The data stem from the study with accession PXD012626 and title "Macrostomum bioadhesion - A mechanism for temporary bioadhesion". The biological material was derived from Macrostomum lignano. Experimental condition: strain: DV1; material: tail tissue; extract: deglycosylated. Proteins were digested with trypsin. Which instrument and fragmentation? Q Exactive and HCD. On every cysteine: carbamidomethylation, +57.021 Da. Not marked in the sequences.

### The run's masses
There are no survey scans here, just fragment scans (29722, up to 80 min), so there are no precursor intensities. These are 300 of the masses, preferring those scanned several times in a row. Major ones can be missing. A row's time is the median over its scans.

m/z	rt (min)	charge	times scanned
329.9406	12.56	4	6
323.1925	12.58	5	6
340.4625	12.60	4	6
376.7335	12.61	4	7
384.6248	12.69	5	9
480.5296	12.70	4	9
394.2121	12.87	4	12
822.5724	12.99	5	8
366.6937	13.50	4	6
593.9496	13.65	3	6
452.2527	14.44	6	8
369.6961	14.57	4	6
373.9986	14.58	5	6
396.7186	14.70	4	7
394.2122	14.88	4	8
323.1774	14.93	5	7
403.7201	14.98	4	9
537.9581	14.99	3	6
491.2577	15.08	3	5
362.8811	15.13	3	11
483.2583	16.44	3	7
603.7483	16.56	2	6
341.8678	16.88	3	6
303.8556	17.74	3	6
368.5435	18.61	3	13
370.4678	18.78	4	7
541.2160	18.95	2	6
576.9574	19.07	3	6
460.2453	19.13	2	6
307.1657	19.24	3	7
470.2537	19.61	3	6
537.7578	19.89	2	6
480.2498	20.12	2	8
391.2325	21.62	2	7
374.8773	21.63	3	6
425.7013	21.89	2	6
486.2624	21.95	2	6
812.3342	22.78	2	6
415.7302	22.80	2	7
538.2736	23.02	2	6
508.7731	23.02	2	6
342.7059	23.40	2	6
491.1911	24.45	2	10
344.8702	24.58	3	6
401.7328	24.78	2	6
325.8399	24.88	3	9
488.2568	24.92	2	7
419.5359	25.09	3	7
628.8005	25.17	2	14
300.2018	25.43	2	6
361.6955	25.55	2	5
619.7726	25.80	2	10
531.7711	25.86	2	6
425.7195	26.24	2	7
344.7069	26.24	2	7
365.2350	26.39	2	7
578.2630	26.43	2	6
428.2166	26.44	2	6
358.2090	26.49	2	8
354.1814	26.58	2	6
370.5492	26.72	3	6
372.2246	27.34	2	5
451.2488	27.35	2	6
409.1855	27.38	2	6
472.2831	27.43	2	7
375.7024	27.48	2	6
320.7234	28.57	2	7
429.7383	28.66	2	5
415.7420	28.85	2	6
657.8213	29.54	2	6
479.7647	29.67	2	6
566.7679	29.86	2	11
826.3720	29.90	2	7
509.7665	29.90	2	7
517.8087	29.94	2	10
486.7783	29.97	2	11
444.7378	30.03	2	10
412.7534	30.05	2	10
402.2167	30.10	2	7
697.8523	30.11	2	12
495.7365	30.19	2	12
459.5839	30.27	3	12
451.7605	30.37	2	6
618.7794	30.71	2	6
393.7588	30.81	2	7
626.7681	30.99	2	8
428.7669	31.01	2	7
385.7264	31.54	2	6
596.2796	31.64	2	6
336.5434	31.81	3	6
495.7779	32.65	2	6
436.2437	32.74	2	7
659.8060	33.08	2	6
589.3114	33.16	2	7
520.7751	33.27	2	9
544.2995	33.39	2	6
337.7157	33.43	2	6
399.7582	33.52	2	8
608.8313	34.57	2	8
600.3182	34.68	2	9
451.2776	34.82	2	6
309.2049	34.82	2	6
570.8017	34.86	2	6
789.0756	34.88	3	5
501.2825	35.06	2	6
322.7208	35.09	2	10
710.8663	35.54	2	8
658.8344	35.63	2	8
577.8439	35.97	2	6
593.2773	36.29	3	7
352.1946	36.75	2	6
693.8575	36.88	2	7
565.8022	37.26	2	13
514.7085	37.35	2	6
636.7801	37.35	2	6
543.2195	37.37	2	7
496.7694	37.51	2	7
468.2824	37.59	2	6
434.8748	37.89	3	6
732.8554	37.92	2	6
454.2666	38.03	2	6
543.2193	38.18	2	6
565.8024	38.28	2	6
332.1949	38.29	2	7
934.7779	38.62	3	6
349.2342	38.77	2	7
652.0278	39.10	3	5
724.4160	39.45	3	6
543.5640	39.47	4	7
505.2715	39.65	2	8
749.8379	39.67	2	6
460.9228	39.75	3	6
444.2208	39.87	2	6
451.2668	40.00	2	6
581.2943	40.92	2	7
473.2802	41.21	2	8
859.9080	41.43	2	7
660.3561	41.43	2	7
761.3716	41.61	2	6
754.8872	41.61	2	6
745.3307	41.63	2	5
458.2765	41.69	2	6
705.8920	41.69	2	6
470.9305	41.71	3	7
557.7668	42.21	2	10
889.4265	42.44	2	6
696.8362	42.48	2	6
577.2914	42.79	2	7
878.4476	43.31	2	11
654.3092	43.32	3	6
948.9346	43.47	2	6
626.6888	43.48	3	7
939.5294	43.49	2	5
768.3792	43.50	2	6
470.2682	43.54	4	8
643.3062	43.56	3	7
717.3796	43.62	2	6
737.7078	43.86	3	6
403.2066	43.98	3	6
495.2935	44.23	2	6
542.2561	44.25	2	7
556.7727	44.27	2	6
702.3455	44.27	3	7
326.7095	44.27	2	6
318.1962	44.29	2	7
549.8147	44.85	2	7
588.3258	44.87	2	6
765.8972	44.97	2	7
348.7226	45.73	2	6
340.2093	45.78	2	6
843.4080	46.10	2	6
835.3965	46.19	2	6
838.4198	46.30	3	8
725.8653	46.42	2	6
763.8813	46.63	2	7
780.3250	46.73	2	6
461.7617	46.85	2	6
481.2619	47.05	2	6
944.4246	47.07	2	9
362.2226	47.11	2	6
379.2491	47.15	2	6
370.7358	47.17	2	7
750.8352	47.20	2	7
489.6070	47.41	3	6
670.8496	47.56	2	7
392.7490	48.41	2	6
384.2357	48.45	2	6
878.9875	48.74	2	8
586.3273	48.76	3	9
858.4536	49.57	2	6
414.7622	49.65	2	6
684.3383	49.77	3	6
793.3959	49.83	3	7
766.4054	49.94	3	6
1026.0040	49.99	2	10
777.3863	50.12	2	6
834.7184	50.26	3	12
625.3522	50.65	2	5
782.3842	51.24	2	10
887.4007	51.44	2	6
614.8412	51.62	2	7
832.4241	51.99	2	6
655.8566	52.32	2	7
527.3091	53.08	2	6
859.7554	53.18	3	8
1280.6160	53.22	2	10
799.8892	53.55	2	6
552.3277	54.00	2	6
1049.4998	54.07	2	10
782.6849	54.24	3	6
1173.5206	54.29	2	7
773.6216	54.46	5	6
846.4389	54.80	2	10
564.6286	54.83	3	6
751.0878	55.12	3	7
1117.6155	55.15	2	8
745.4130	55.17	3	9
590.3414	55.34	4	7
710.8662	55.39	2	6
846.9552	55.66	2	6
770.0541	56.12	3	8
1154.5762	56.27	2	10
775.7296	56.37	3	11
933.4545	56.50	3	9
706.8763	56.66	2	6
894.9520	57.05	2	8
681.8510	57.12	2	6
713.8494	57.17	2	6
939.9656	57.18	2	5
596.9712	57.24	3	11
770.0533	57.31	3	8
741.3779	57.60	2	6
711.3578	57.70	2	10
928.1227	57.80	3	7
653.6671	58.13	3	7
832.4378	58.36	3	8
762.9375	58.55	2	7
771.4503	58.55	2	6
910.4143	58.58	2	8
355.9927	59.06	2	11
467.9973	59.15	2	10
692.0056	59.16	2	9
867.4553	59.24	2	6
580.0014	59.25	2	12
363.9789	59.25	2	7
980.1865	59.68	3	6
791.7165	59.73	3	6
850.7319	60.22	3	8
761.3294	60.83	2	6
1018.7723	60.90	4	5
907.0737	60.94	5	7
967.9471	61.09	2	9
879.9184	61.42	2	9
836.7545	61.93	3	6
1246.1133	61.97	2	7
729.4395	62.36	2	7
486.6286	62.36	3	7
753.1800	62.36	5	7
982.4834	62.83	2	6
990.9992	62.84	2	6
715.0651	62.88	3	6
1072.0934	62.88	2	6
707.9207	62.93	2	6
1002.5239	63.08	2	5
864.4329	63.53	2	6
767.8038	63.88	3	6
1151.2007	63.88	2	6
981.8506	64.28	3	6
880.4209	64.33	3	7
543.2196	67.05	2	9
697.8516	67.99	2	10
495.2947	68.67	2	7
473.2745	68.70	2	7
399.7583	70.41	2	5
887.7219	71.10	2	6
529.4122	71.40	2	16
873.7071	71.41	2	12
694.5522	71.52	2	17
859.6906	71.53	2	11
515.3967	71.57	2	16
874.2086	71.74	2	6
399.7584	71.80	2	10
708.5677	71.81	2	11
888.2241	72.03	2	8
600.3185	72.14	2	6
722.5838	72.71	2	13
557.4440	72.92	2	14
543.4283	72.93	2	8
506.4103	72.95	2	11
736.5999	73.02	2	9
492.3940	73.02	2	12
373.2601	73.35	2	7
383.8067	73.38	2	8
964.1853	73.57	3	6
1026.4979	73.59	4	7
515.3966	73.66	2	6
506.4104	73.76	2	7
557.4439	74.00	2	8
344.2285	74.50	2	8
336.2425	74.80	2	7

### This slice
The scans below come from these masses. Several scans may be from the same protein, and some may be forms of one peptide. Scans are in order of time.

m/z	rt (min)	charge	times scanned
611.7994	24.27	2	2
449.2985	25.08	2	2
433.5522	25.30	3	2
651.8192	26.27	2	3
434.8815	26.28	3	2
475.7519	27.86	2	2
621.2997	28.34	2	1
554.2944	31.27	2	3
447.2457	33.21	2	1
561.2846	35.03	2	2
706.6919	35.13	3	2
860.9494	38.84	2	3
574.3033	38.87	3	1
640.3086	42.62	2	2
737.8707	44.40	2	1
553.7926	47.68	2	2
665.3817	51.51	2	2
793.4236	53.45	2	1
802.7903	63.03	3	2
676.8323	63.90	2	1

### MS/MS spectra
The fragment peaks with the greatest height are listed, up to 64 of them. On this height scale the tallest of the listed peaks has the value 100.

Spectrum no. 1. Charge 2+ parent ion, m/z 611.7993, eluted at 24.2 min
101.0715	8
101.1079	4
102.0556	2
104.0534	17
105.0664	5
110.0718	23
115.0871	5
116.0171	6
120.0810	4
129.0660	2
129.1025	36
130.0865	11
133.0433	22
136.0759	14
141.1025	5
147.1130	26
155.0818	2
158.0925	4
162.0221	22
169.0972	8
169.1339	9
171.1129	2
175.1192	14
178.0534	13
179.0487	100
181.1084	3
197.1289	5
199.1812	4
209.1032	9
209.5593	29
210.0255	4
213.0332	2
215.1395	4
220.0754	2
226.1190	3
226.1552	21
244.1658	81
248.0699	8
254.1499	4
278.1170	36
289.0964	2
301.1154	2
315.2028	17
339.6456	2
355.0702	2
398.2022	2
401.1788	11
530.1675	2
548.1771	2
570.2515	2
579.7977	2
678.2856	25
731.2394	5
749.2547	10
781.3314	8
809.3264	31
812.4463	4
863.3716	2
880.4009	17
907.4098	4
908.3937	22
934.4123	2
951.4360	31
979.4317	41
Peaks accounted for:
y1 +K 147.1130
y2 +P 244.1658
y3 +A 315.2028
b3 +RED 401.1788
b5 +YN 678.2856
b5 2+ 339.6456
b6 +M 809.3264
b7 +V 908.3937
b8 +A 979.4317
y1-H2O 129.1025
y1-NH3 130.0865
y2-H2O 226.1552
a6 781.3314
a7 880.4009
a8 951.4360
imm(K) 101.1079
imm(E) 102.0556
imm(M) 104.0534
imm(Y) 136.0759
Sequence: REDYNMVAPK, 99%

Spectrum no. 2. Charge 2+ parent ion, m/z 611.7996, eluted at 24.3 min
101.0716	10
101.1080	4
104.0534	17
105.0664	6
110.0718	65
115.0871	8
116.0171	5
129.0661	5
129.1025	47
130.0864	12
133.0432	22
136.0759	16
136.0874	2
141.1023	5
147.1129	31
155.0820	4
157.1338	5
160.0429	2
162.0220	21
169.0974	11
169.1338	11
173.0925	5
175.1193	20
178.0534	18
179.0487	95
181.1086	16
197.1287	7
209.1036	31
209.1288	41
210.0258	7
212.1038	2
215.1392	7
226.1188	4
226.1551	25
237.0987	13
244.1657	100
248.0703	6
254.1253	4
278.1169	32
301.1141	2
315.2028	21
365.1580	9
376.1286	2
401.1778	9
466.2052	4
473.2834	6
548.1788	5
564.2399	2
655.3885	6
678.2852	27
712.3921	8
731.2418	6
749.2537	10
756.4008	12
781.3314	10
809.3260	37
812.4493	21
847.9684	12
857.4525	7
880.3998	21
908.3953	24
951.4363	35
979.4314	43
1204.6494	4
The same precursor as scan 1 and at about the same time. The peaks in common include scan 1's b3, b5, b6, b7, b8, y1, y2 and y3.
Peaks accounted for:
y1 +K 147.1129
y2 +P 244.1657
y3 +A 315.2028
b3 +RED 401.1778
b4 +Y 564.2399
b5 +N 678.2852
b6 +M 809.3260
b7 +V 908.3953
b8 +A 979.4314
y1-H2O 129.1025
y1-NH3 130.0864
y2-H2O 226.1551
a6 781.3314
a7 880.3998
a8 951.4363
imm(K) 101.1080
imm(M) 104.0534
imm(Y) 136.0759
Sequence: REDYNMVAPK, 99%

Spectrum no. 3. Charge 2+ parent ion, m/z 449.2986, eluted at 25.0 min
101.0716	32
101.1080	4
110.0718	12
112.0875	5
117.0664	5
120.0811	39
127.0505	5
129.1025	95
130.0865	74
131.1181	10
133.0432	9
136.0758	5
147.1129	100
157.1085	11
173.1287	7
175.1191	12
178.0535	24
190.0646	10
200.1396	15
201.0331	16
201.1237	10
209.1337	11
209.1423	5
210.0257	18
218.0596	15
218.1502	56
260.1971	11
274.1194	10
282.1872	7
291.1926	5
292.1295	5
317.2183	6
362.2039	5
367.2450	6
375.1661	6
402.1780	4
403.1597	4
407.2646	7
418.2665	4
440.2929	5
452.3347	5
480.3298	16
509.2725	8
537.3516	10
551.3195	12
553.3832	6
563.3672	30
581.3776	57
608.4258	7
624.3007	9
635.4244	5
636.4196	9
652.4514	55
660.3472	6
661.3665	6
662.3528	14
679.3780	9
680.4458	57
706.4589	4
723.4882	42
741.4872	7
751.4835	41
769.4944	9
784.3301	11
Peaks accounted for:
y1 +K 147.1129
y2 +A 218.1502
y3 +V 317.2183
y4 +T 418.2665
y7 +PLL 741.4872
b3 +RPL 367.2450
b4 +L 480.3298
b5 +T 581.3776
b5 2+ 291.1926
b6 +V 680.4458
b7 +A 751.4835
y1-H2O 129.1025
y1-NH3 130.0865
y2-H2O 200.1396
y2-NH3 201.1237
b5-H2O 563.3672
b5-H2O 2+ 282.1872
a4 452.3347
a5 553.3832
a6 652.4514
a7 723.4882
parent-H2O 2+ 440.2929
imm(K) 101.1080
imm(R-NH3) 112.0875
Sequence: RPLLTVAK, 99%

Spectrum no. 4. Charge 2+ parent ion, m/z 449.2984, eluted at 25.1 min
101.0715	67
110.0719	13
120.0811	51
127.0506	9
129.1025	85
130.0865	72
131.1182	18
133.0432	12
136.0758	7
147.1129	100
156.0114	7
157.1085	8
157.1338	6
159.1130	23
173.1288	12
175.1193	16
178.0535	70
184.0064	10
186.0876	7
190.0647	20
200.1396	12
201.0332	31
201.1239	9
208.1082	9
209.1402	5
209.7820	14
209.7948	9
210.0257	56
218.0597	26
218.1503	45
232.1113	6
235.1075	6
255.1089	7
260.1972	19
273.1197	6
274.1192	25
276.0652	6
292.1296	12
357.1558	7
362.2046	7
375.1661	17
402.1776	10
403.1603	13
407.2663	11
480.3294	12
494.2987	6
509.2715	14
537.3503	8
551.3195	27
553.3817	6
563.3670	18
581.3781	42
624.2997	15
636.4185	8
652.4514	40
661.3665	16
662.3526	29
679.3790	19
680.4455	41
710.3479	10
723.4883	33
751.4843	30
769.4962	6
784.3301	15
Same precursor as scan 3 and at about the same time. Shared peaks include that scan's b4, b5, b6, b7, y1 and y2.
Peaks accounted for:
y1 +K 147.1129
y2 +A 218.1503
b4 480.3294
b5 +T 581.3781
b6 +V 680.4455
b7 +A 751.4843
y1-H2O 129.1025
y1-NH3 130.0865
y2-H2O 200.1396
y2-NH3 201.1239
b5-H2O 563.3670
a5 553.3817
a6 652.4514
a7 723.4883
Sequence: RPLLTVAK, 99%

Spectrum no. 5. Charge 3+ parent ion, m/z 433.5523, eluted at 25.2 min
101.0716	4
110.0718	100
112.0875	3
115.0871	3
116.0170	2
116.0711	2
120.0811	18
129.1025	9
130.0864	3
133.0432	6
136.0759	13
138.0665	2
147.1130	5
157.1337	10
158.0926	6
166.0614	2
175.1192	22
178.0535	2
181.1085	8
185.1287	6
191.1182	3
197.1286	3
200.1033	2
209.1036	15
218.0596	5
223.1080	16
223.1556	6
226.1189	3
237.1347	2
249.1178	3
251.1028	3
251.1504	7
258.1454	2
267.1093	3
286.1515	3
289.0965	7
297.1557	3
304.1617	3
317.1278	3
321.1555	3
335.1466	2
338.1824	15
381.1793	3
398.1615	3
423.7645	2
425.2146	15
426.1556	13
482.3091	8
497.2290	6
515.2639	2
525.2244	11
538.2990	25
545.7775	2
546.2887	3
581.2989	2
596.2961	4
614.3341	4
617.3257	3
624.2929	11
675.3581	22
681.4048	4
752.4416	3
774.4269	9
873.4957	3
Peaks accounted for:
y1 +R 175.1192
y2 +Y 338.1824
y3 +S 425.2146
y4 +L 538.2990
y5 +H 675.3581
y6 +V 774.4269
y7 +V 873.4957
y9 2+ +GC 545.7775
y10 2+ +A 581.2989
b2 +HA 209.1036
b4 +GC 426.1556
b5 +V 525.2244
b6 +V 624.2929
b7 2+ +H 381.1793
y1-NH3 158.0926
y2-NH3 321.1555
a2 181.1085
a4 398.1615
a5 497.2290
a6 596.2961
int GC 218.0596
int SY-CO 223.1080
int HL-CO 223.1556
int VH 237.1347
int SY 251.1028
int HL 251.1504
int AGC 289.0965
int GCV 317.1278
imm(H) 110.0718
imm(R-NH3) 112.0875
imm(C(cam)) 133.0432
imm(Y) 136.0759
Sequence: HAGCVVHLSYR, 99%

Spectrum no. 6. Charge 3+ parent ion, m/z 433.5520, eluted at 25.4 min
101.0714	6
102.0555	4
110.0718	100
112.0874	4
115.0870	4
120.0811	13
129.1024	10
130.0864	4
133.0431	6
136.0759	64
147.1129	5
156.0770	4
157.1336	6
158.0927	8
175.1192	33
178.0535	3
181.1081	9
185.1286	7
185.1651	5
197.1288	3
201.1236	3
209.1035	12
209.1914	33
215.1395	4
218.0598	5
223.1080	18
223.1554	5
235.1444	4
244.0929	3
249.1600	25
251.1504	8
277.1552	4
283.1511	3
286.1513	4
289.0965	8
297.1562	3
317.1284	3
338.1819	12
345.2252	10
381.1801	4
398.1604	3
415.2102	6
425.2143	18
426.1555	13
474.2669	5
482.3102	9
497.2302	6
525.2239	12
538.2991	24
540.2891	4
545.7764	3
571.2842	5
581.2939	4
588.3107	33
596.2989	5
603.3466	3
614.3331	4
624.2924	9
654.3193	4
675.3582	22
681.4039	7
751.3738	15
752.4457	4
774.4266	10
Same precursor as scan 5 and at about the same time. Shared peaks include that scan's y1, y2, y3, y4, y5, y6, y9 2+ and y10 2+.
Peaks accounted for:
y1 +R 175.1192
y2 +Y 338.1819
y3 +S 425.2143
y4 +L 538.2991
y5 +H 675.3582
y6 +V 774.4266
y9 2+ +GCV 545.7764
y10 2+ +A 581.2939
b2 +HA 209.1035
b4 +GC 426.1555
b5 +V 525.2239
b6 +V 624.2924
b7 2+ +H 381.1801
y1-NH3 158.0927
a2 181.1081
a4 398.1604
a5 497.2302
a6 596.2989
int LS 201.1236
int GC 218.0598
int HL-CO 223.1554
int HL 251.1504
int AGC 289.0965
int GCV 317.1284
imm(H) 110.0718
imm(R-NH3) 112.0874
imm(C(cam)) 133.0431
imm(Y) 136.0759
Sequence: HAGCVVHLSYR, 99%

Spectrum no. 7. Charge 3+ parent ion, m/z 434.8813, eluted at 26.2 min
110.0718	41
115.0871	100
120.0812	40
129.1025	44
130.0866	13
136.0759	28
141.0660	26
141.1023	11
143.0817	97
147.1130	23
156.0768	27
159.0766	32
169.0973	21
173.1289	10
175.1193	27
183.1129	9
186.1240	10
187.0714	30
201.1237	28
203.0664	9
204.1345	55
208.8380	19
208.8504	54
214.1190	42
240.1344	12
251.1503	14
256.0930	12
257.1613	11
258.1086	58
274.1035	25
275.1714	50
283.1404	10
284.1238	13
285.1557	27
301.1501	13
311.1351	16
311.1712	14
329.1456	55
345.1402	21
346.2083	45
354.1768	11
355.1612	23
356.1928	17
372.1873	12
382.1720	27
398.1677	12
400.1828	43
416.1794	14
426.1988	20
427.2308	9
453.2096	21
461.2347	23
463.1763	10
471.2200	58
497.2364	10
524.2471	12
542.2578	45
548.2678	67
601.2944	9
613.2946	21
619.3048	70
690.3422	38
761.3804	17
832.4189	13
Peaks accounted for:
y1 +K 147.1130
y2 +G 204.1345
y3 +A 275.1714
y4 +A 346.2083
y5 +D 461.2347
y6 +S 548.2678
y7 +A 619.3048
y8 +A 690.3422
y9 +A 761.3804
y10 +A 832.4189
b2 +AA 143.0817
b3 +A 214.1190
b4 +D 329.1456
b5 +A 400.1828
b6 +A 471.2200
b7 +A 542.2578
b8 +A 613.2946
y1-H2O 129.1025
y1-NH3 130.0866
y3-H2O 257.1613
y7-H2O 601.2944
y7-H2O 2+ 301.1501
y9-H2O 2+ 372.1873
b4-H2O 311.1351
b5-H2O 382.1720
b6-H2O 453.2096
b7-H2O 524.2471
a2 115.0871
a3 186.1240
int AS-H2O 141.0660
int AS 159.0766
int AD 187.0714
int SD 203.0664
int ASD-H2O 256.0930
int AAD 258.1086
int ASD 274.1035
int AAAA 285.1557
int AASD 345.1402
Sequence: AAADAAAAAASDAAGK, 99%

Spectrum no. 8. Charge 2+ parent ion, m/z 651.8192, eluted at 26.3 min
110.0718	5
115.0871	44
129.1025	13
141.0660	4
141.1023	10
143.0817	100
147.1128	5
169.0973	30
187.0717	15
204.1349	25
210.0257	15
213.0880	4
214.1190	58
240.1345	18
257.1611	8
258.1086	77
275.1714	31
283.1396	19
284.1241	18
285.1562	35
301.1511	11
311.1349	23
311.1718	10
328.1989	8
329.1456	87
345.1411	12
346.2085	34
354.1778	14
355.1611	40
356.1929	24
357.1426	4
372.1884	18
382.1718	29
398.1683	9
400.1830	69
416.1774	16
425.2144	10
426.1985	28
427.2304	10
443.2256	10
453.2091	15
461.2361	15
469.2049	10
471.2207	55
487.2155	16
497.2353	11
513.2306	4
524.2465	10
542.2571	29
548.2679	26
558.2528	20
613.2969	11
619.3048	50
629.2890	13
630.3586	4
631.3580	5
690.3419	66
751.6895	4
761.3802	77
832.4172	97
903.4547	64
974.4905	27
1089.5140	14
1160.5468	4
The same neutral mass as scan 7, in a different charge state and at about the same time. The peaks in common include scan 7's y3, y4, y5, y6, y7, y8, y9 and y10.
Peaks accounted for:
y1 +K 147.1128
y2 +G 204.1349
y3 +A 275.1714
y4 +A 346.2085
y5 +D 461.2361
y6 +S 548.2679
y7 +A 619.3048
y8 +A 690.3419
y9 +A 761.3802
y10 +A 832.4172
y11 +A 903.4547
y12 +A 974.4905
y13 +D 1089.5140
y14 +A 1160.5468
b2 +AA 143.0817
b3 +A 214.1190
b4 +D 329.1456
b5 +A 400.1830
b6 +A 471.2207
b7 +A 542.2571
b8 +A 613.2969
y1-H2O 129.1025
y3-H2O 257.1611
y4-H2O 328.1989
y5-H2O 443.2256
y9-H2O 2+ 372.1884
b4-H2O 311.1349
b5-H2O 382.1718
b6-H2O 453.2091
b7-H2O 524.2465
a2 115.0871
a4 301.1511
int AD 187.0717
int AAD 258.1086
int AAAA 285.1562
int AASD 345.1411
Sequence: AAADAAAAAASDAAGK, 99%

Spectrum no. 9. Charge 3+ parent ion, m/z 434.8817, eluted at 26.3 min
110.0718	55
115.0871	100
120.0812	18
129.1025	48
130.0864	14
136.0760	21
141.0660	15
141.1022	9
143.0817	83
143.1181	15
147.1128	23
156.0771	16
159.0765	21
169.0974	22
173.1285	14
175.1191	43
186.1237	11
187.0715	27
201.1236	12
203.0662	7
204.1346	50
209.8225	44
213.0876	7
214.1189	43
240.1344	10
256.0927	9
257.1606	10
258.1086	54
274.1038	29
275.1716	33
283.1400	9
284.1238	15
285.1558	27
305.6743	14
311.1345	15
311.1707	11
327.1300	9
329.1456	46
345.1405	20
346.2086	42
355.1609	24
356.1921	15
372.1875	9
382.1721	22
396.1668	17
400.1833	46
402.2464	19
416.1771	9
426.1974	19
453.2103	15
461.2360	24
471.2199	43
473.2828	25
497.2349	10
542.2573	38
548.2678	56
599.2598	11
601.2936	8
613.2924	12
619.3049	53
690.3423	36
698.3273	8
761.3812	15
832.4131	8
The same neutral mass as scan 8, at another charge and at about the same time. The peaks in common include that scan's y3, y4, y5, y6, y7, y8, y9 and y10.
Peaks accounted for:
y1 +K 147.1128
y2 +G 204.1346
y3 +A 275.1716
y4 +A 346.2086
y5 +D 461.2360
y6 +S 548.2678
y7 +A 619.3049
y8 +A 690.3423
y9 +A 761.3812
y10 +A 832.4131
b2 +AA 143.0817
b3 +A 214.1189
b4 +D 329.1456
b5 +A 400.1833
b6 +A 471.2199
b7 +A 542.2573
b8 +A 613.2924
y1-H2O 129.1025
y1-NH3 130.0864
y3-H2O 257.1606
y7-H2O 601.2936
y9-H2O 2+ 372.1875
b4-H2O 311.1345
b5-H2O 382.1721
b6-H2O 453.2103
a2 115.0871
a3 186.1237
int AS-H2O 141.0660
int AS 159.0765
int AD 187.0715
int SD 203.0662
int ASD-H2O 256.0927
int AAD 258.1086
int ASD 274.1038
int AAAA 285.1558
int AASD 345.1405
Sequence: AAADAAAAAASDAAGK, 99%

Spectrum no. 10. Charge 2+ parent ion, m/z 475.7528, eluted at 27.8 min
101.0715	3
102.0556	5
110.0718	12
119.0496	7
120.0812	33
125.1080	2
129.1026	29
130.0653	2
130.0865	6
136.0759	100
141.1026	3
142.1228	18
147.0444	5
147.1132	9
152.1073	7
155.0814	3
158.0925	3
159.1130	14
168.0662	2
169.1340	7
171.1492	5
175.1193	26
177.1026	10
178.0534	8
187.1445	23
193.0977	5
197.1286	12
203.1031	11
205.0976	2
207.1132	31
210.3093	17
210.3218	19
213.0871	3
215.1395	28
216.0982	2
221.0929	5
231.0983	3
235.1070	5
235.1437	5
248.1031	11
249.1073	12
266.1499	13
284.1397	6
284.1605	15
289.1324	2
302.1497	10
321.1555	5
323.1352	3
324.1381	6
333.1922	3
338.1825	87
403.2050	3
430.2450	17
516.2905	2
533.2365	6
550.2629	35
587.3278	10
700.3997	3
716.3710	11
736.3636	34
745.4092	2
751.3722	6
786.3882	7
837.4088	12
Peaks accounted for:
y1 +R 175.1193
y2 +Y 338.1825
y4 +PD 550.2629
y6 +SV 736.3636
y7 +T 837.4088
b2 +LT 215.1395
y1-NH3 158.0925
y2-NH3 321.1555
y4-NH3 533.2365
b2-H2O 197.1286
b3-H2O 284.1605
a2 187.1445
int PD 213.0871
imm(Y) 136.0759
Sequence: LTSVPDYR, 98%

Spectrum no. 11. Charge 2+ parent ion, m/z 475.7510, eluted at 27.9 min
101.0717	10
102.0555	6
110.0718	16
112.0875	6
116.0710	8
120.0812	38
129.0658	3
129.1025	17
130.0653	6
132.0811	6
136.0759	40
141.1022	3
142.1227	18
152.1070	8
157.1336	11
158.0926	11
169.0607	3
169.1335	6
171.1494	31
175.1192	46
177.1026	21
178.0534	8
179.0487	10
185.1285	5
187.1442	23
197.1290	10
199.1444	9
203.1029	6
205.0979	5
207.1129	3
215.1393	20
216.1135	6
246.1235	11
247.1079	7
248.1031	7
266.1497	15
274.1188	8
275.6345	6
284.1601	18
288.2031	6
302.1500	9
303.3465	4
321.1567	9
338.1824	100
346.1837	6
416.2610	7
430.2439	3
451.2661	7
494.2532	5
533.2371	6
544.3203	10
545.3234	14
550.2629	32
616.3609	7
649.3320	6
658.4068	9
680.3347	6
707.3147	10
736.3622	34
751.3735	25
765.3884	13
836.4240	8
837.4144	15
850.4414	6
Same precursor as scan 10 and at about the same time. Recurring here: that scan's b2, y1, y2, y4, y6 and y7.
Peaks accounted for:
y1 +R 175.1192
y2 +Y 338.1824
y4 +PD 550.2629
y4 2+ 275.6345
y5 +V 649.3320
y6 +S 736.3622
y7 +T 837.4144
b2 +LT 215.1393
y1-NH3 158.0926
y2-NH3 321.1567
y4-NH3 533.2371
b2-H2O 197.1290
b3-H2O 284.1601
a2 187.1442
imm(R-NH3) 112.0875
imm(Y) 136.0759
Sequence: LTSVPDYR, 99%

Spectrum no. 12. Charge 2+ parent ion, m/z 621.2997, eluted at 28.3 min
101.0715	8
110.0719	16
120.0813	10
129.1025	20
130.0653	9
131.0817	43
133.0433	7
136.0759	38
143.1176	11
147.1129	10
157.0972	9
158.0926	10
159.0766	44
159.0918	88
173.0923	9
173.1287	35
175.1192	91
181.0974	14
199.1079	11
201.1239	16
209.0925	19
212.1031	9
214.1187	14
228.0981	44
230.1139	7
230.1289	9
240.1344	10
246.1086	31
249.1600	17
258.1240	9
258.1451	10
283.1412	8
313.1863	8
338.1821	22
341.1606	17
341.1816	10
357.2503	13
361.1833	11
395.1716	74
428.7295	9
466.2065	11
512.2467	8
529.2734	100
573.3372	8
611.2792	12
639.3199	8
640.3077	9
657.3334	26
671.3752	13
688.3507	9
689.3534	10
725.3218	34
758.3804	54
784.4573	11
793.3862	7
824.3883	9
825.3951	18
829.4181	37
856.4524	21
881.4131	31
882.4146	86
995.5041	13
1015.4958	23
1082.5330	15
Peaks accounted for:
y1 +R 175.1192
y3 +AD 361.1833
y5 +PA 529.2734
y6 +Q 657.3334
y7 +T 758.3804
y8 +A 829.4181
y9 +W 1015.4958
b8 881.4131
y1-NH3 158.0926
y5-NH3 512.2467
y6-H2O 639.3199
y6-NH3 640.3077
b2-H2O 209.0925
b3-H2O 395.1716
b4-H2O 466.2065
a2 199.1079
int AT 173.0923
int TQ-H2O 212.1031
int TQ 230.1139
int WA-CO 230.1289
int PAA 240.1344
int WA 258.1240
imm(Q) 101.0715
imm(W) 159.0918
Sequence: EPWATQPAADR, 99%

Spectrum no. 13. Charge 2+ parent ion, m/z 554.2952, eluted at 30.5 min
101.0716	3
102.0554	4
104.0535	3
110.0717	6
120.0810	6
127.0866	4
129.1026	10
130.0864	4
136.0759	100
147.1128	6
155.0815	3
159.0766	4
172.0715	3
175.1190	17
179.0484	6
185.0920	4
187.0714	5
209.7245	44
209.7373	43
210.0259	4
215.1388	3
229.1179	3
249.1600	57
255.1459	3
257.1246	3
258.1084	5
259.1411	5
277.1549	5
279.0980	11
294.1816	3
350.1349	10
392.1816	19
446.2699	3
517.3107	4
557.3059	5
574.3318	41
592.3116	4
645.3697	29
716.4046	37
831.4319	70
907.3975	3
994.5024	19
Peaks accounted for:
y1 +R 175.1190
y4 +GLT 446.2699
y5 +A 517.3107
y6 +G 574.3318
y7 +A 645.3697
y8 +A 716.4046
y9 +D 831.4319
y10 +Y 994.5024
b2 +IY 277.1549
b3 +D 392.1816
y6-NH3 557.3059
b2-H2O 259.1411
a2 249.1600
int DA-CO 159.0766
int DA 187.0714
int LT 215.1388
int AGAG 257.1246
int DAA 258.1084
int YD 279.0980
int YDA 350.1349
imm(Y) 136.0759
Sequence: IYDAAGAGLTR, 50% or LYDAAGAGLTR, 50%

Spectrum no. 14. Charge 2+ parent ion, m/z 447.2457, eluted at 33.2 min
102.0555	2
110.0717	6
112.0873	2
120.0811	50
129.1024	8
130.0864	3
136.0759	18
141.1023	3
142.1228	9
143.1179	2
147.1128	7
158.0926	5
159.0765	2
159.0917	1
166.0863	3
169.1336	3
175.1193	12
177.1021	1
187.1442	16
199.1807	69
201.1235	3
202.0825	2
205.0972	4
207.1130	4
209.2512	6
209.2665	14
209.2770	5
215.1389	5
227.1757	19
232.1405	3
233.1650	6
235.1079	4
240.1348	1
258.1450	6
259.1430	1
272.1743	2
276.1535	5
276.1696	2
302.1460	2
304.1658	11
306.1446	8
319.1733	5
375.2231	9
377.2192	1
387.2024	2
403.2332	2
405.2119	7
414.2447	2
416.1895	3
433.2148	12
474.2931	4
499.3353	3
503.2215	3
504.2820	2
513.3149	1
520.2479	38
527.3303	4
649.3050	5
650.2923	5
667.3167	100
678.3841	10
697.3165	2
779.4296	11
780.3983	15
Peaks accounted for:
y1 +R 175.1193
y2 +G 232.1405
y3 +S 319.1733
y4 +N 433.2148
y5 +S 520.2479
y6 +F 667.3167
y7 +L 780.3983
b2 +LL 227.1757
y1-NH3 158.0926
y3-NH3 302.1460
y4-NH3 416.1895
y5-NH3 503.2215
y6-H2O 649.3050
y6-NH3 650.2923
a2 199.1807
int SN 202.0825
int FS-CO 207.1130
int FS 235.1079
imm(R-NH3) 112.0873
imm(F) 120.0811
Sequence: LLFSNSGR, 99%
Probable second peptide in the scan: RISGLIYEETR (3+, m/z 446.25): y3 405.2119, b4 414.2447, b5 527.3303, y5 697.3165

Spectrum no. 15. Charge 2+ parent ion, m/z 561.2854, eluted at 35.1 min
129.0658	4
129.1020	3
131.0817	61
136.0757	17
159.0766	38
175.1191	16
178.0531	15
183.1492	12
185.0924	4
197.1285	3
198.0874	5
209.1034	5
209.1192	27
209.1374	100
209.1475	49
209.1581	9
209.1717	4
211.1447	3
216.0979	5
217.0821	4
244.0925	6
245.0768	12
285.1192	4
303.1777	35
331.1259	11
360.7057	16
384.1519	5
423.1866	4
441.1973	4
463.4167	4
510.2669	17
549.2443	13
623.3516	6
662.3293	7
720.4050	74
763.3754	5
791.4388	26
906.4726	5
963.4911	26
Peaks accounted for:
y1 +R 175.1191
y4 +SFT 510.2669
y5 +L 623.3516
y6 +P 720.4050
y6 2+ 360.7057
y7 +A 791.4388
y8 +D 906.4726
y9 +G 963.4911
b2 +SA 159.0766
b3 +G 216.0979
b4 +D 331.1259
y5-H2O 2+ 303.1777
b3-H2O 198.0874
b5-H2O 384.1519
a2 131.0817
int AG 129.0658
int PL-CO 183.1492
int PL 211.1447
int AGD 244.0925
Sequence: SAGDAPLSFTR, 99%

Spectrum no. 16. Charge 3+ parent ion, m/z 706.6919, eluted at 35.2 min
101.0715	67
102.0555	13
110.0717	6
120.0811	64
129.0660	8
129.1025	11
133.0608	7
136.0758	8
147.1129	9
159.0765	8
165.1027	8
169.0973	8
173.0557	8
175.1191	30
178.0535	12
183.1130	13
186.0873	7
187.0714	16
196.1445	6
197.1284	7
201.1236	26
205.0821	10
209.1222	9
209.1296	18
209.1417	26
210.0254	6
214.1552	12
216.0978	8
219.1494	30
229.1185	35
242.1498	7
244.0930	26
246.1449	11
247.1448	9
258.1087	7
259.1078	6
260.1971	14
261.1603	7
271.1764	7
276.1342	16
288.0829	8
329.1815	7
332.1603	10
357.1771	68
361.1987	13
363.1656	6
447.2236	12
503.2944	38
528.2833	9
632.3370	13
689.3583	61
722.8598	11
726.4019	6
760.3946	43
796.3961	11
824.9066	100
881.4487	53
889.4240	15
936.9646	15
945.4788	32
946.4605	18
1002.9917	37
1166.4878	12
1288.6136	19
Peaks accounted for:
y1 +R 175.1191
y4 +SQL 503.2944
y5 +E 632.3370
y6 +G 689.3583
y7 +A 760.3946
y9 +GE 946.4605
y13 1288.6136
y14 2+ +R 722.8598
y15 2+ +F 796.3961
y16 2+ +G 824.9066
y17 2+ +L 881.4487
y18 2+ +Q 945.4788
y19 2+ +D 1002.9917
b2 +ID 229.1185
b3 +Q 357.1771
y2-NH3 271.1764
y18-NH3 2+ 936.9646
a2 201.1236
a3 329.1815
int AG 129.0660
int SA 159.0765
int GE 187.0714
int QL-CO 214.1552
int SQ 216.0978
int QL 242.1498
int DQ 244.0930
int AGE 258.1087
int GFR 361.1987
imm(Q) 101.0715
imm(E) 102.0555
imm(F) 120.0811
Sequence: IDQLGFRPSSAGEAGESQLR, 99%

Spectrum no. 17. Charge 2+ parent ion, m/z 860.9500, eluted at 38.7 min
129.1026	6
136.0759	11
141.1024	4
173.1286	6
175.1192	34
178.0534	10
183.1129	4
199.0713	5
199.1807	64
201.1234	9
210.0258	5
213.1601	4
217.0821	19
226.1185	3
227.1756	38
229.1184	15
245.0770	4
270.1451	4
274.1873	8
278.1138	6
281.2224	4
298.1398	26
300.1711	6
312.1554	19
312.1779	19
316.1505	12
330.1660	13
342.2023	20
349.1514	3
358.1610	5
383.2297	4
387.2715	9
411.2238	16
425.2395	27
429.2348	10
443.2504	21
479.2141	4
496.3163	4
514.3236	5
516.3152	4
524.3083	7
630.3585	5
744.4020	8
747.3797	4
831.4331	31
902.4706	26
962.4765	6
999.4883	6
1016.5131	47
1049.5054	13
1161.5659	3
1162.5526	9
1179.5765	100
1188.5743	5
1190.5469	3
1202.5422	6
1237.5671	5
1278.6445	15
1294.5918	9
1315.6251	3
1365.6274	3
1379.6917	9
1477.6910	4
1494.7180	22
Peaks accounted for:
y1 +R 175.1192
y2 +V 274.1873
y3 +L 387.2715
y4 +E 516.3152
y5 +N 630.3585
y6 +N 744.4020
y7 +S 831.4331
y8 +A 902.4706
y9 +N 1016.5131
y10 +Y 1179.5765
y11 +V 1278.6445
y12 +T 1379.6917
y13 +D 1494.7180
b2 +II 227.1756
b3 +D 342.2023
b4 +T 443.2504
y9-NH3 999.4883
y10-H2O 1161.5659
y10-NH3 1162.5526
y13-NH3 1477.6910
b4-H2O 425.2395
b5-H2O 524.3083
a2 199.1807
int TV-CO 173.1286
int TV-H2O 183.1129
int DT-H2O 199.0713
int TV 201.1234
int LV 213.1601
int DT 217.0821
int YN 278.1138
int DTV-H2O 298.1398
int IDT-H2O 312.1554
int DTV 316.1505
int IDT 330.1660
int YNA 349.1514
int IDTV 429.2348
int DTVY 479.2141
imm(Y) 136.0759
Sequence: IIDTVYNASNNELVR, 99%
Probable second peptide in the scan: LDEAGGMSSQAQEMLR (2+, m/z 861.89): b2 229.1184, b3 358.1610, y6 747.3797, y8 962.4765, y9 1049.5054, y11 1237.5671, y12 1294.5918, y13 1365.6274

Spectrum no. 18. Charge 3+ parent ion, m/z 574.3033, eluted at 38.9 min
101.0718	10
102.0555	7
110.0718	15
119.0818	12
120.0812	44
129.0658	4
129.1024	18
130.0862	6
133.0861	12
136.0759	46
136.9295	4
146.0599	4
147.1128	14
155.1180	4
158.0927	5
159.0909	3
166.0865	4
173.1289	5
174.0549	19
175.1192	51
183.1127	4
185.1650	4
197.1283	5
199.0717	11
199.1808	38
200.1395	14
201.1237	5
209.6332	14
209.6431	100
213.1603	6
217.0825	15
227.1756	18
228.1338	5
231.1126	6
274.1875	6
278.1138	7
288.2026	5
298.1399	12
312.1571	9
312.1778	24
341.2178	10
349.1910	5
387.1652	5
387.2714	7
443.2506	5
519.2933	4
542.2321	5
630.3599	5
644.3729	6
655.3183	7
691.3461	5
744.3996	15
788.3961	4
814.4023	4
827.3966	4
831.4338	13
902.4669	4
The same neutral mass as scan 17, in a different charge state and at about the same time. Recurring here: that scan's b4, y1, y2, y3, y5, y6, y7 and y8.
Peaks accounted for:
y1 +R 175.1192
y2 +V 274.1875
y3 +L 387.2714
y5 +NE 630.3599
y6 +N 744.3996
y7 +S 831.4338
y8 +A 902.4669
b2 +II 227.1756
b4 +DT 443.2506
y1-NH3 158.0927
y7-NH3 814.4023
a2 199.1808
int NASN 387.1652
imm(E) 102.0555
imm(Y) 136.0759
Sequence: IIDTVYNASNNELVR, 99%

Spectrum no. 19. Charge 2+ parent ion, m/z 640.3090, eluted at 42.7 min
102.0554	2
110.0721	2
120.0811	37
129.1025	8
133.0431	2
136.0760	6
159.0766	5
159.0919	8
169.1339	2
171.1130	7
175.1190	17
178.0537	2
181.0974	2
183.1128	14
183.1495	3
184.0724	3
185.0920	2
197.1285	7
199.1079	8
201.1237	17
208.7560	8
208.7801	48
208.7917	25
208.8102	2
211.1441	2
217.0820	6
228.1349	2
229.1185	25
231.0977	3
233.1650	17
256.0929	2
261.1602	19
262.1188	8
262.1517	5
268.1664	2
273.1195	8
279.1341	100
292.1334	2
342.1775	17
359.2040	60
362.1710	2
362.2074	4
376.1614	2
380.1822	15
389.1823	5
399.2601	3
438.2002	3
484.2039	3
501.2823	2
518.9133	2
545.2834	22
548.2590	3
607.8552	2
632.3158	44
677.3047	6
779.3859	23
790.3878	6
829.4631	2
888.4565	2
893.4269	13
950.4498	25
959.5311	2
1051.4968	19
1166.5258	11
Peaks accounted for:
y1 +R 175.1190
y2 +S 262.1517
y3 +P 359.2040
y4 +W 545.2834
y5 +S 632.3158
y6 +F 779.3859
y7 +N 893.4269
y8 +G 950.4498
y9 +T 1051.4968
y10 +D 1166.5258
b2 +LD 229.1185
y3-NH3 342.1775
b5-NH3 484.2039
a2 201.1237
int TG 159.0766
int PS 185.0920
int DT 217.0820
int NF 262.1188
int TGN 273.1195
imm(F) 120.0811
imm(W) 159.0919
Sequence: LDTGNFSWPSR, 99%

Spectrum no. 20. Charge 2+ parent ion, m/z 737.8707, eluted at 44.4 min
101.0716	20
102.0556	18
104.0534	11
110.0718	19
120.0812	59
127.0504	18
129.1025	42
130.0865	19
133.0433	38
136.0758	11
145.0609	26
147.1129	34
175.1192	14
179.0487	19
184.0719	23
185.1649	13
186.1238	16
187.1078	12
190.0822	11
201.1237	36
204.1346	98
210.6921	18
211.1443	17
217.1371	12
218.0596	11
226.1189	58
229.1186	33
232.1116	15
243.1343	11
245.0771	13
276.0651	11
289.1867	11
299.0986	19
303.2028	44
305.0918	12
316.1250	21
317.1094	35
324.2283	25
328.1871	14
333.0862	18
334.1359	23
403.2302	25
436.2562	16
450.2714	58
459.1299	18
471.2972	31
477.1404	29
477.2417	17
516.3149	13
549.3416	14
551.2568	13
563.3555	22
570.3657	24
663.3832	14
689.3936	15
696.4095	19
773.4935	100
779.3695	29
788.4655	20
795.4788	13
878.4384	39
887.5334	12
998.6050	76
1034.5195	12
Peaks accounted for:
y1 +K 147.1129
y2 +G 204.1346
y3 +V 303.2028
y4 +F 450.2714
y5 +L 563.3555
y7 +PL 773.4935
y9 +PQ 998.6050
b2 +GS 145.0609
b4 +GD 317.1094
b5 +C 477.1404
y1-H2O 129.1025
y1-NH3 130.0865
y2-H2O 186.1238
y2-NH3 187.1078
b2-H2O 127.0504
b3-H2O 184.0719
b4-H2O 299.0986
b5-H2O 459.1299
int PL 211.1443
int PQ 226.1189
int DC 276.0651
int PLL 324.2283
int GDC 333.0862
int PQPL 436.2562
int PLLF 471.2972
int PQPLL 549.3416
int PLLFV 570.3657
int PQPLLF 696.4095
imm(Q) 101.0716
imm(F) 120.0812
imm(C(cam)) 133.0433
Sequence: GSGDCPQPLLFVGK, 99%
Probable second peptide in the scan: LGEHNIDVLEGNEQFINAAK (3+, m/z 737.71): y3 289.1867, y4 403.2302, y5 516.3149, b5 551.2568, y6 663.3832, b7 779.3695, b8 878.4384

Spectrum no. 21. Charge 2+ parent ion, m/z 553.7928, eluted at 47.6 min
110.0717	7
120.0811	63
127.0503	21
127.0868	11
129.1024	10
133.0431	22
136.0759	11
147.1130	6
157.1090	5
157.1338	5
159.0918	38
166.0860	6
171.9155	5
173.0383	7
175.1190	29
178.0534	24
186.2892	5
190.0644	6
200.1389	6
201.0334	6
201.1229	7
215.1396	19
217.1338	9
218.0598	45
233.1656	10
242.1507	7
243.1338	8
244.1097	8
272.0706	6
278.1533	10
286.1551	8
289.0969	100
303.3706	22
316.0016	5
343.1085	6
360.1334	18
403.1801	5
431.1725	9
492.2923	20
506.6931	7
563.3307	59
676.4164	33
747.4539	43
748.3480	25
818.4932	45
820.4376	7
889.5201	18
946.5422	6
Peaks accounted for:
y1 +R 175.1190
y4 +GLF 492.2923
y5 +A 563.3307
y6 +I 676.4164
y7 +A 747.4539
y8 +A 818.4932
y9 +A 889.5201
y10 +G 946.5422
b2 +CG 218.0598
b3 +A 289.0969
b4 +A 360.1334
b5 +A 431.1725
y1-H2O 157.1090
a1 133.0431
a2 190.0644
int IAG 242.1507
imm(F) 120.0811
Sequence: CGAAAIAGLFR, 99%

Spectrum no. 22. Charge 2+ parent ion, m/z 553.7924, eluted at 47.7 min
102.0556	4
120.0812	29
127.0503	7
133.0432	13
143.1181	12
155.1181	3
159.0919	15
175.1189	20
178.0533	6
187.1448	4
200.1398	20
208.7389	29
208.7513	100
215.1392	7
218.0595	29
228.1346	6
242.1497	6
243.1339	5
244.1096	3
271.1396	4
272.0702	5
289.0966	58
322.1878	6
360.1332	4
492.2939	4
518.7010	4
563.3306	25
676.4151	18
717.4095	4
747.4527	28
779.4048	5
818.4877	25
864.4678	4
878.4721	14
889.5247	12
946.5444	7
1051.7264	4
The same precursor as scan 21 and at about the same time. The peaks in common include that scan's y1, y4, y5, y6, y7, y8, y9 and y10.
Peaks accounted for:
y1 +R 175.1189
y2 +F 322.1878
y4 +GL 492.2939
y5 +A 563.3306
y6 +I 676.4151
y7 +A 747.4527
y8 +A 818.4877
y9 +A 889.5247
y10 +G 946.5444
b2 +CG 218.0595
b3 +A 289.0966
b4 +A 360.1332
a1 133.0432
int IAG 242.1497
int GAAA 271.1396
imm(F) 120.0812
Sequence: CGAAAIAGLFR, 99%

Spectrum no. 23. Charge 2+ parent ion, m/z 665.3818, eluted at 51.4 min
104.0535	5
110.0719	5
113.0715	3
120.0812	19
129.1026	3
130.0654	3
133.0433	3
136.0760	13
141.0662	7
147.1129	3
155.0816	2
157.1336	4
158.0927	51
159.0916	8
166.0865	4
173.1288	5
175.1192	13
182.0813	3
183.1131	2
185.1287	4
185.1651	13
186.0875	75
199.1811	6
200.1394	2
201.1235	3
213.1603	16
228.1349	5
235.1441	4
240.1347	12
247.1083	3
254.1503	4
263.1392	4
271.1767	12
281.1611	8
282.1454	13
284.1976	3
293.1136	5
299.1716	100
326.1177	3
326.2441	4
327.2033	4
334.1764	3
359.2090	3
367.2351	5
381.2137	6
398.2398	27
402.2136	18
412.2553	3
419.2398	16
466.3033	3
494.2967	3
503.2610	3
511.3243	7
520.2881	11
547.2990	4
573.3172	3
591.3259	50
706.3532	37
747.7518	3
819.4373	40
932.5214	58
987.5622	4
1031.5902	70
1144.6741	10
Peaks accounted for:
y1 +R 175.1192
y3 +PF 419.2398
y4 +T 520.2881
y5 +A 591.3259
y6 +D 706.3532
y7 +I 819.4373
y8 +L 932.5214
y9 +V 1031.5902
y10 +I 1144.6741
b2 +NA 186.0875
b3 +I 299.1716
b4 +V 398.2398
b5 +L 511.3243
y3-NH3 402.2136
y4-NH3 503.2610
y5-H2O 573.3172
b3-H2O 281.1611
b3-NH3 282.1454
b4-NH3 381.2137
b5-NH3 494.2967
a2 158.0927
a3 271.1767
int AI-CO 157.1336
int AI 185.1287
int IV-CO 185.1651
int IV 213.1603
int AIV 284.1976
int IVL 326.2441
imm(F) 120.0812
Sequence: NAIVLIDATPFR, 99%

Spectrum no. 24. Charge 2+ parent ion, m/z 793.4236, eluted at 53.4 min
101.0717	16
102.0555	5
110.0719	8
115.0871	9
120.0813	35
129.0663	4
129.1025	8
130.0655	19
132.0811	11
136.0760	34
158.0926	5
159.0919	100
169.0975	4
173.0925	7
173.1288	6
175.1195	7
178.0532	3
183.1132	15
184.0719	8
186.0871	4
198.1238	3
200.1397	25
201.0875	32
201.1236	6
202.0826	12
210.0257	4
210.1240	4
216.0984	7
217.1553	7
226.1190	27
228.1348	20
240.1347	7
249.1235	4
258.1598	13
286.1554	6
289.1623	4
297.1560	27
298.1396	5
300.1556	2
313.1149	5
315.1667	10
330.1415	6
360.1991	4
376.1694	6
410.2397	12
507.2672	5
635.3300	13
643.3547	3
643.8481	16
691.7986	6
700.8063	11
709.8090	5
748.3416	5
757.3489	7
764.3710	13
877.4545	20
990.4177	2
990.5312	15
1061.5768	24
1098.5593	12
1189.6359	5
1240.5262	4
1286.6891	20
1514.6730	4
Peaks accounted for:
y1 +R 175.1195
y3 +GG 289.1623
y4 +A 360.1991
y5 +F 507.2672
y6 +Q 635.3300
y7 +E 764.3710
y8 +L 877.4545
y9 +L 990.5312
y10 +A 1061.5768
y11 +Q 1189.6359
y12 +P 1286.6891
y12 2+ 643.8481
b2 +AE 201.0875
b3 +V 300.1556
y1-NH3 158.0926
a2 173.0925
int AGG 186.0871
int PQA 297.1560
int PQAL 410.2397
imm(Q) 101.0717
imm(E) 102.0555
imm(F) 120.0813
Sequence: AEVPQALLEQFAGGR, 99%

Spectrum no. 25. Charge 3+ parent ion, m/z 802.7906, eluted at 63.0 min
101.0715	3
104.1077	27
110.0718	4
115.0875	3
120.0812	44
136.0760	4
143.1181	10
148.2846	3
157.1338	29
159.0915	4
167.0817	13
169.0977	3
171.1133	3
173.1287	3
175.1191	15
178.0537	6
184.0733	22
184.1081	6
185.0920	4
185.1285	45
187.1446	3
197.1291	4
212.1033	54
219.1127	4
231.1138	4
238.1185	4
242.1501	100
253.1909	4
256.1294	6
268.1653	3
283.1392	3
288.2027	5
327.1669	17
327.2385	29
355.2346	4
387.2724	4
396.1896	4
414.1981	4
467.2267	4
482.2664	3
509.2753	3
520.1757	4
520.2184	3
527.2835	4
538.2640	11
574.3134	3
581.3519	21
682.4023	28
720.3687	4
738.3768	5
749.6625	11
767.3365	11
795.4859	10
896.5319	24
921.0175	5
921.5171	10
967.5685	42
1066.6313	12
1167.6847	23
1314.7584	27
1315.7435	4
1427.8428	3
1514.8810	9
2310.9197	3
Peaks accounted for:
y1 +R 175.1191
y2 +I 288.2027
y3 +V 387.2724
y5 +GH 581.3519
y6 +T 682.4023
y7 +L 795.4859
y8 +T 896.5319
y9 +A 967.5685
y10 +V 1066.6313
y11 +T 1167.6847
y12 +F 1314.7584
y13 +L 1427.8428
y14 +S 1514.8810
y18 2+ 921.0175
b2 +AL 185.1285
b3 +G 242.1501
b4 +L 355.2346
a2 157.1338
a4 327.2385
int LG-CO 143.1181
int PS-H2O 167.0817
int LG 171.1133
int PN-CO 184.1081
int PS 185.0920
int PN 212.1033
int PSA-H2O 238.1185
int PSA 256.1294
int GLP 268.1653
int PSAA 327.1669
int PNPS 396.1896
int PSAAS 414.1981
int PNPSA 467.2267
int PSAASL 527.2835
int PNPSAA 538.2640
imm(H) 110.0718
imm(F) 120.0812
y18 2+ isotope 921.5171
Sequence: ALGLPNPSAASLFTVATLTGHVIR, 99%

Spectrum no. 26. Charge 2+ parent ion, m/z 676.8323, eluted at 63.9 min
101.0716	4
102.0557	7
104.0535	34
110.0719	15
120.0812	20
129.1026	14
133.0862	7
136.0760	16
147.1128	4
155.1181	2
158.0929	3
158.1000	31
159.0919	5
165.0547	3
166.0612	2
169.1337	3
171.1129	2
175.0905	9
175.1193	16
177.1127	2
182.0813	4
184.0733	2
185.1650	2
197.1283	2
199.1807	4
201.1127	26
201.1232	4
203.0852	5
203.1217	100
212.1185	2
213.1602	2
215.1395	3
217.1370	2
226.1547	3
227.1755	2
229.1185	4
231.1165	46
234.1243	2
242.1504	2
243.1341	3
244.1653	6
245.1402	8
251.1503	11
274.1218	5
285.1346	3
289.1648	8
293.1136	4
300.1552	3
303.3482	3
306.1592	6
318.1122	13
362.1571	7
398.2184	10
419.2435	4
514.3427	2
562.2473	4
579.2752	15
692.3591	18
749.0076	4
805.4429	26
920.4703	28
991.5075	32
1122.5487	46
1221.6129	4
Peaks accounted for:
y1 +R 175.1193
y2 +M 306.1592
y3 +L 419.2435
y4 +C 579.2752
y5 +L 692.3591
y6 +L 805.4429
y7 +D 920.4703
y8 +A 991.5075
y9 +M 1122.5487
y10 +V 1221.6129
b2 +MV 231.1165
b3 +M 362.1571
y1-NH3 158.0929
y4-NH3 562.2473
a2 203.1217
int MA-CO 175.0905
int LL-CO 199.1807
int DL-CO 201.1232
int MA 203.0852
int LL 227.1755
int DL 229.1185
int LC 274.1218
int ADL 300.1552
int MAD 318.1122
imm(M) 104.0535
Sequence: MVMADLLCLMR, 99%

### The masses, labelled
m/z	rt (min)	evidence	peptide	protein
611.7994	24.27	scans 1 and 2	REDYNMVAPK	Uncharacterized protein (A0A267EEY4)
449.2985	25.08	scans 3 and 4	RPLLTVAK	Uncharacterized protein (A0A267EEY4)
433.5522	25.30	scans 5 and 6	HAGCVVHLSYR	Uncharacterized protein (A0A267EEY4)
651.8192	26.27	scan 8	AAADAAAAAASDAAGK	40S ribosomal protein S8 (A0A267G1U1)
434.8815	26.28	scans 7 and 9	AAADAAAAAASDAAGK	40S ribosomal protein S8 (A0A267G1U1)
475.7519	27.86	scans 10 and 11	LTSVPDYR	Uncharacterized protein (A0A267EEY4)
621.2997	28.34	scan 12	EPWATQPAADR	Uncharacterized protein (A0A267EEY4)
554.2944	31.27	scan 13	IYDAAGAGLTR (I or L uncertain)	Uncharacterized protein (A0A267EEY4)
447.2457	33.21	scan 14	LLFSNSGR	Uncharacterized protein (A0A267EEY4)
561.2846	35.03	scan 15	SAGDAPLSFTR	40S ribosomal protein S8 (A0A267G1U1)
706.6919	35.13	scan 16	IDQLGFRPSSAGEAGESQLR	Uncharacterized protein (A0A267EEY4)
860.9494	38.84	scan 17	IIDTVYNASNNELVR	40S ribosomal protein S8 (A0A267G1U1)
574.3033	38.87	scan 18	IIDTVYNASNNELVR	40S ribosomal protein S8 (A0A267G1U1)
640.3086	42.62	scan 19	LDTGNFSWPSR	40S ribosomal protein S8 (A0A267G1U1)
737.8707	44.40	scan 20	GSGDCPQPLLFVGK	Uncharacterized protein (A0A267EEY4)
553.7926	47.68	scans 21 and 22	CGAAAIAGLFR	Uncharacterized protein (A0A267EEY4)
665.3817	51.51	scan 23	NAIVLIDATPFR	40S ribosomal protein S8 (A0A267G1U1)
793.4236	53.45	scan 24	AEVPQALLEQFAGGR	40S ribosomal protein S8 (A0A267G1U1)
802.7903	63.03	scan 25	ALGLPNPSAASLFTVATLTGHVIR	Uncharacterized protein (A0A267EEY4)
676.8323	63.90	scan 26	MVMADLLCLMR	Uncharacterized protein (A0A267EEY4)

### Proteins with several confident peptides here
- Scans 1, 2, 3, 4, 5, 6, 10, 11, 12, 13, 14, 16, 20, 21, 22, 25 and 26: 12 peptides of Uncharacterized protein (BOX15_Mlig030939g1, A0A267EEY4). These scans cover residues 8-15, 70-77, 88-98, 106-113, 122-132, 157-176, 247-271, 296-306, 359-369, 372-395 and 437-446 of its 528 residues.
- Scans 7, 8, 9, 15, 17, 18, 19, 23 and 24: 6 peptides of 40S ribosomal protein S8 (BOX15_Mlig003328g1, A0A267G1U1). These scans cover residues 61-71, 79-93, 100-111, 132-147, 156-166 and 181-195 of its 233 residues.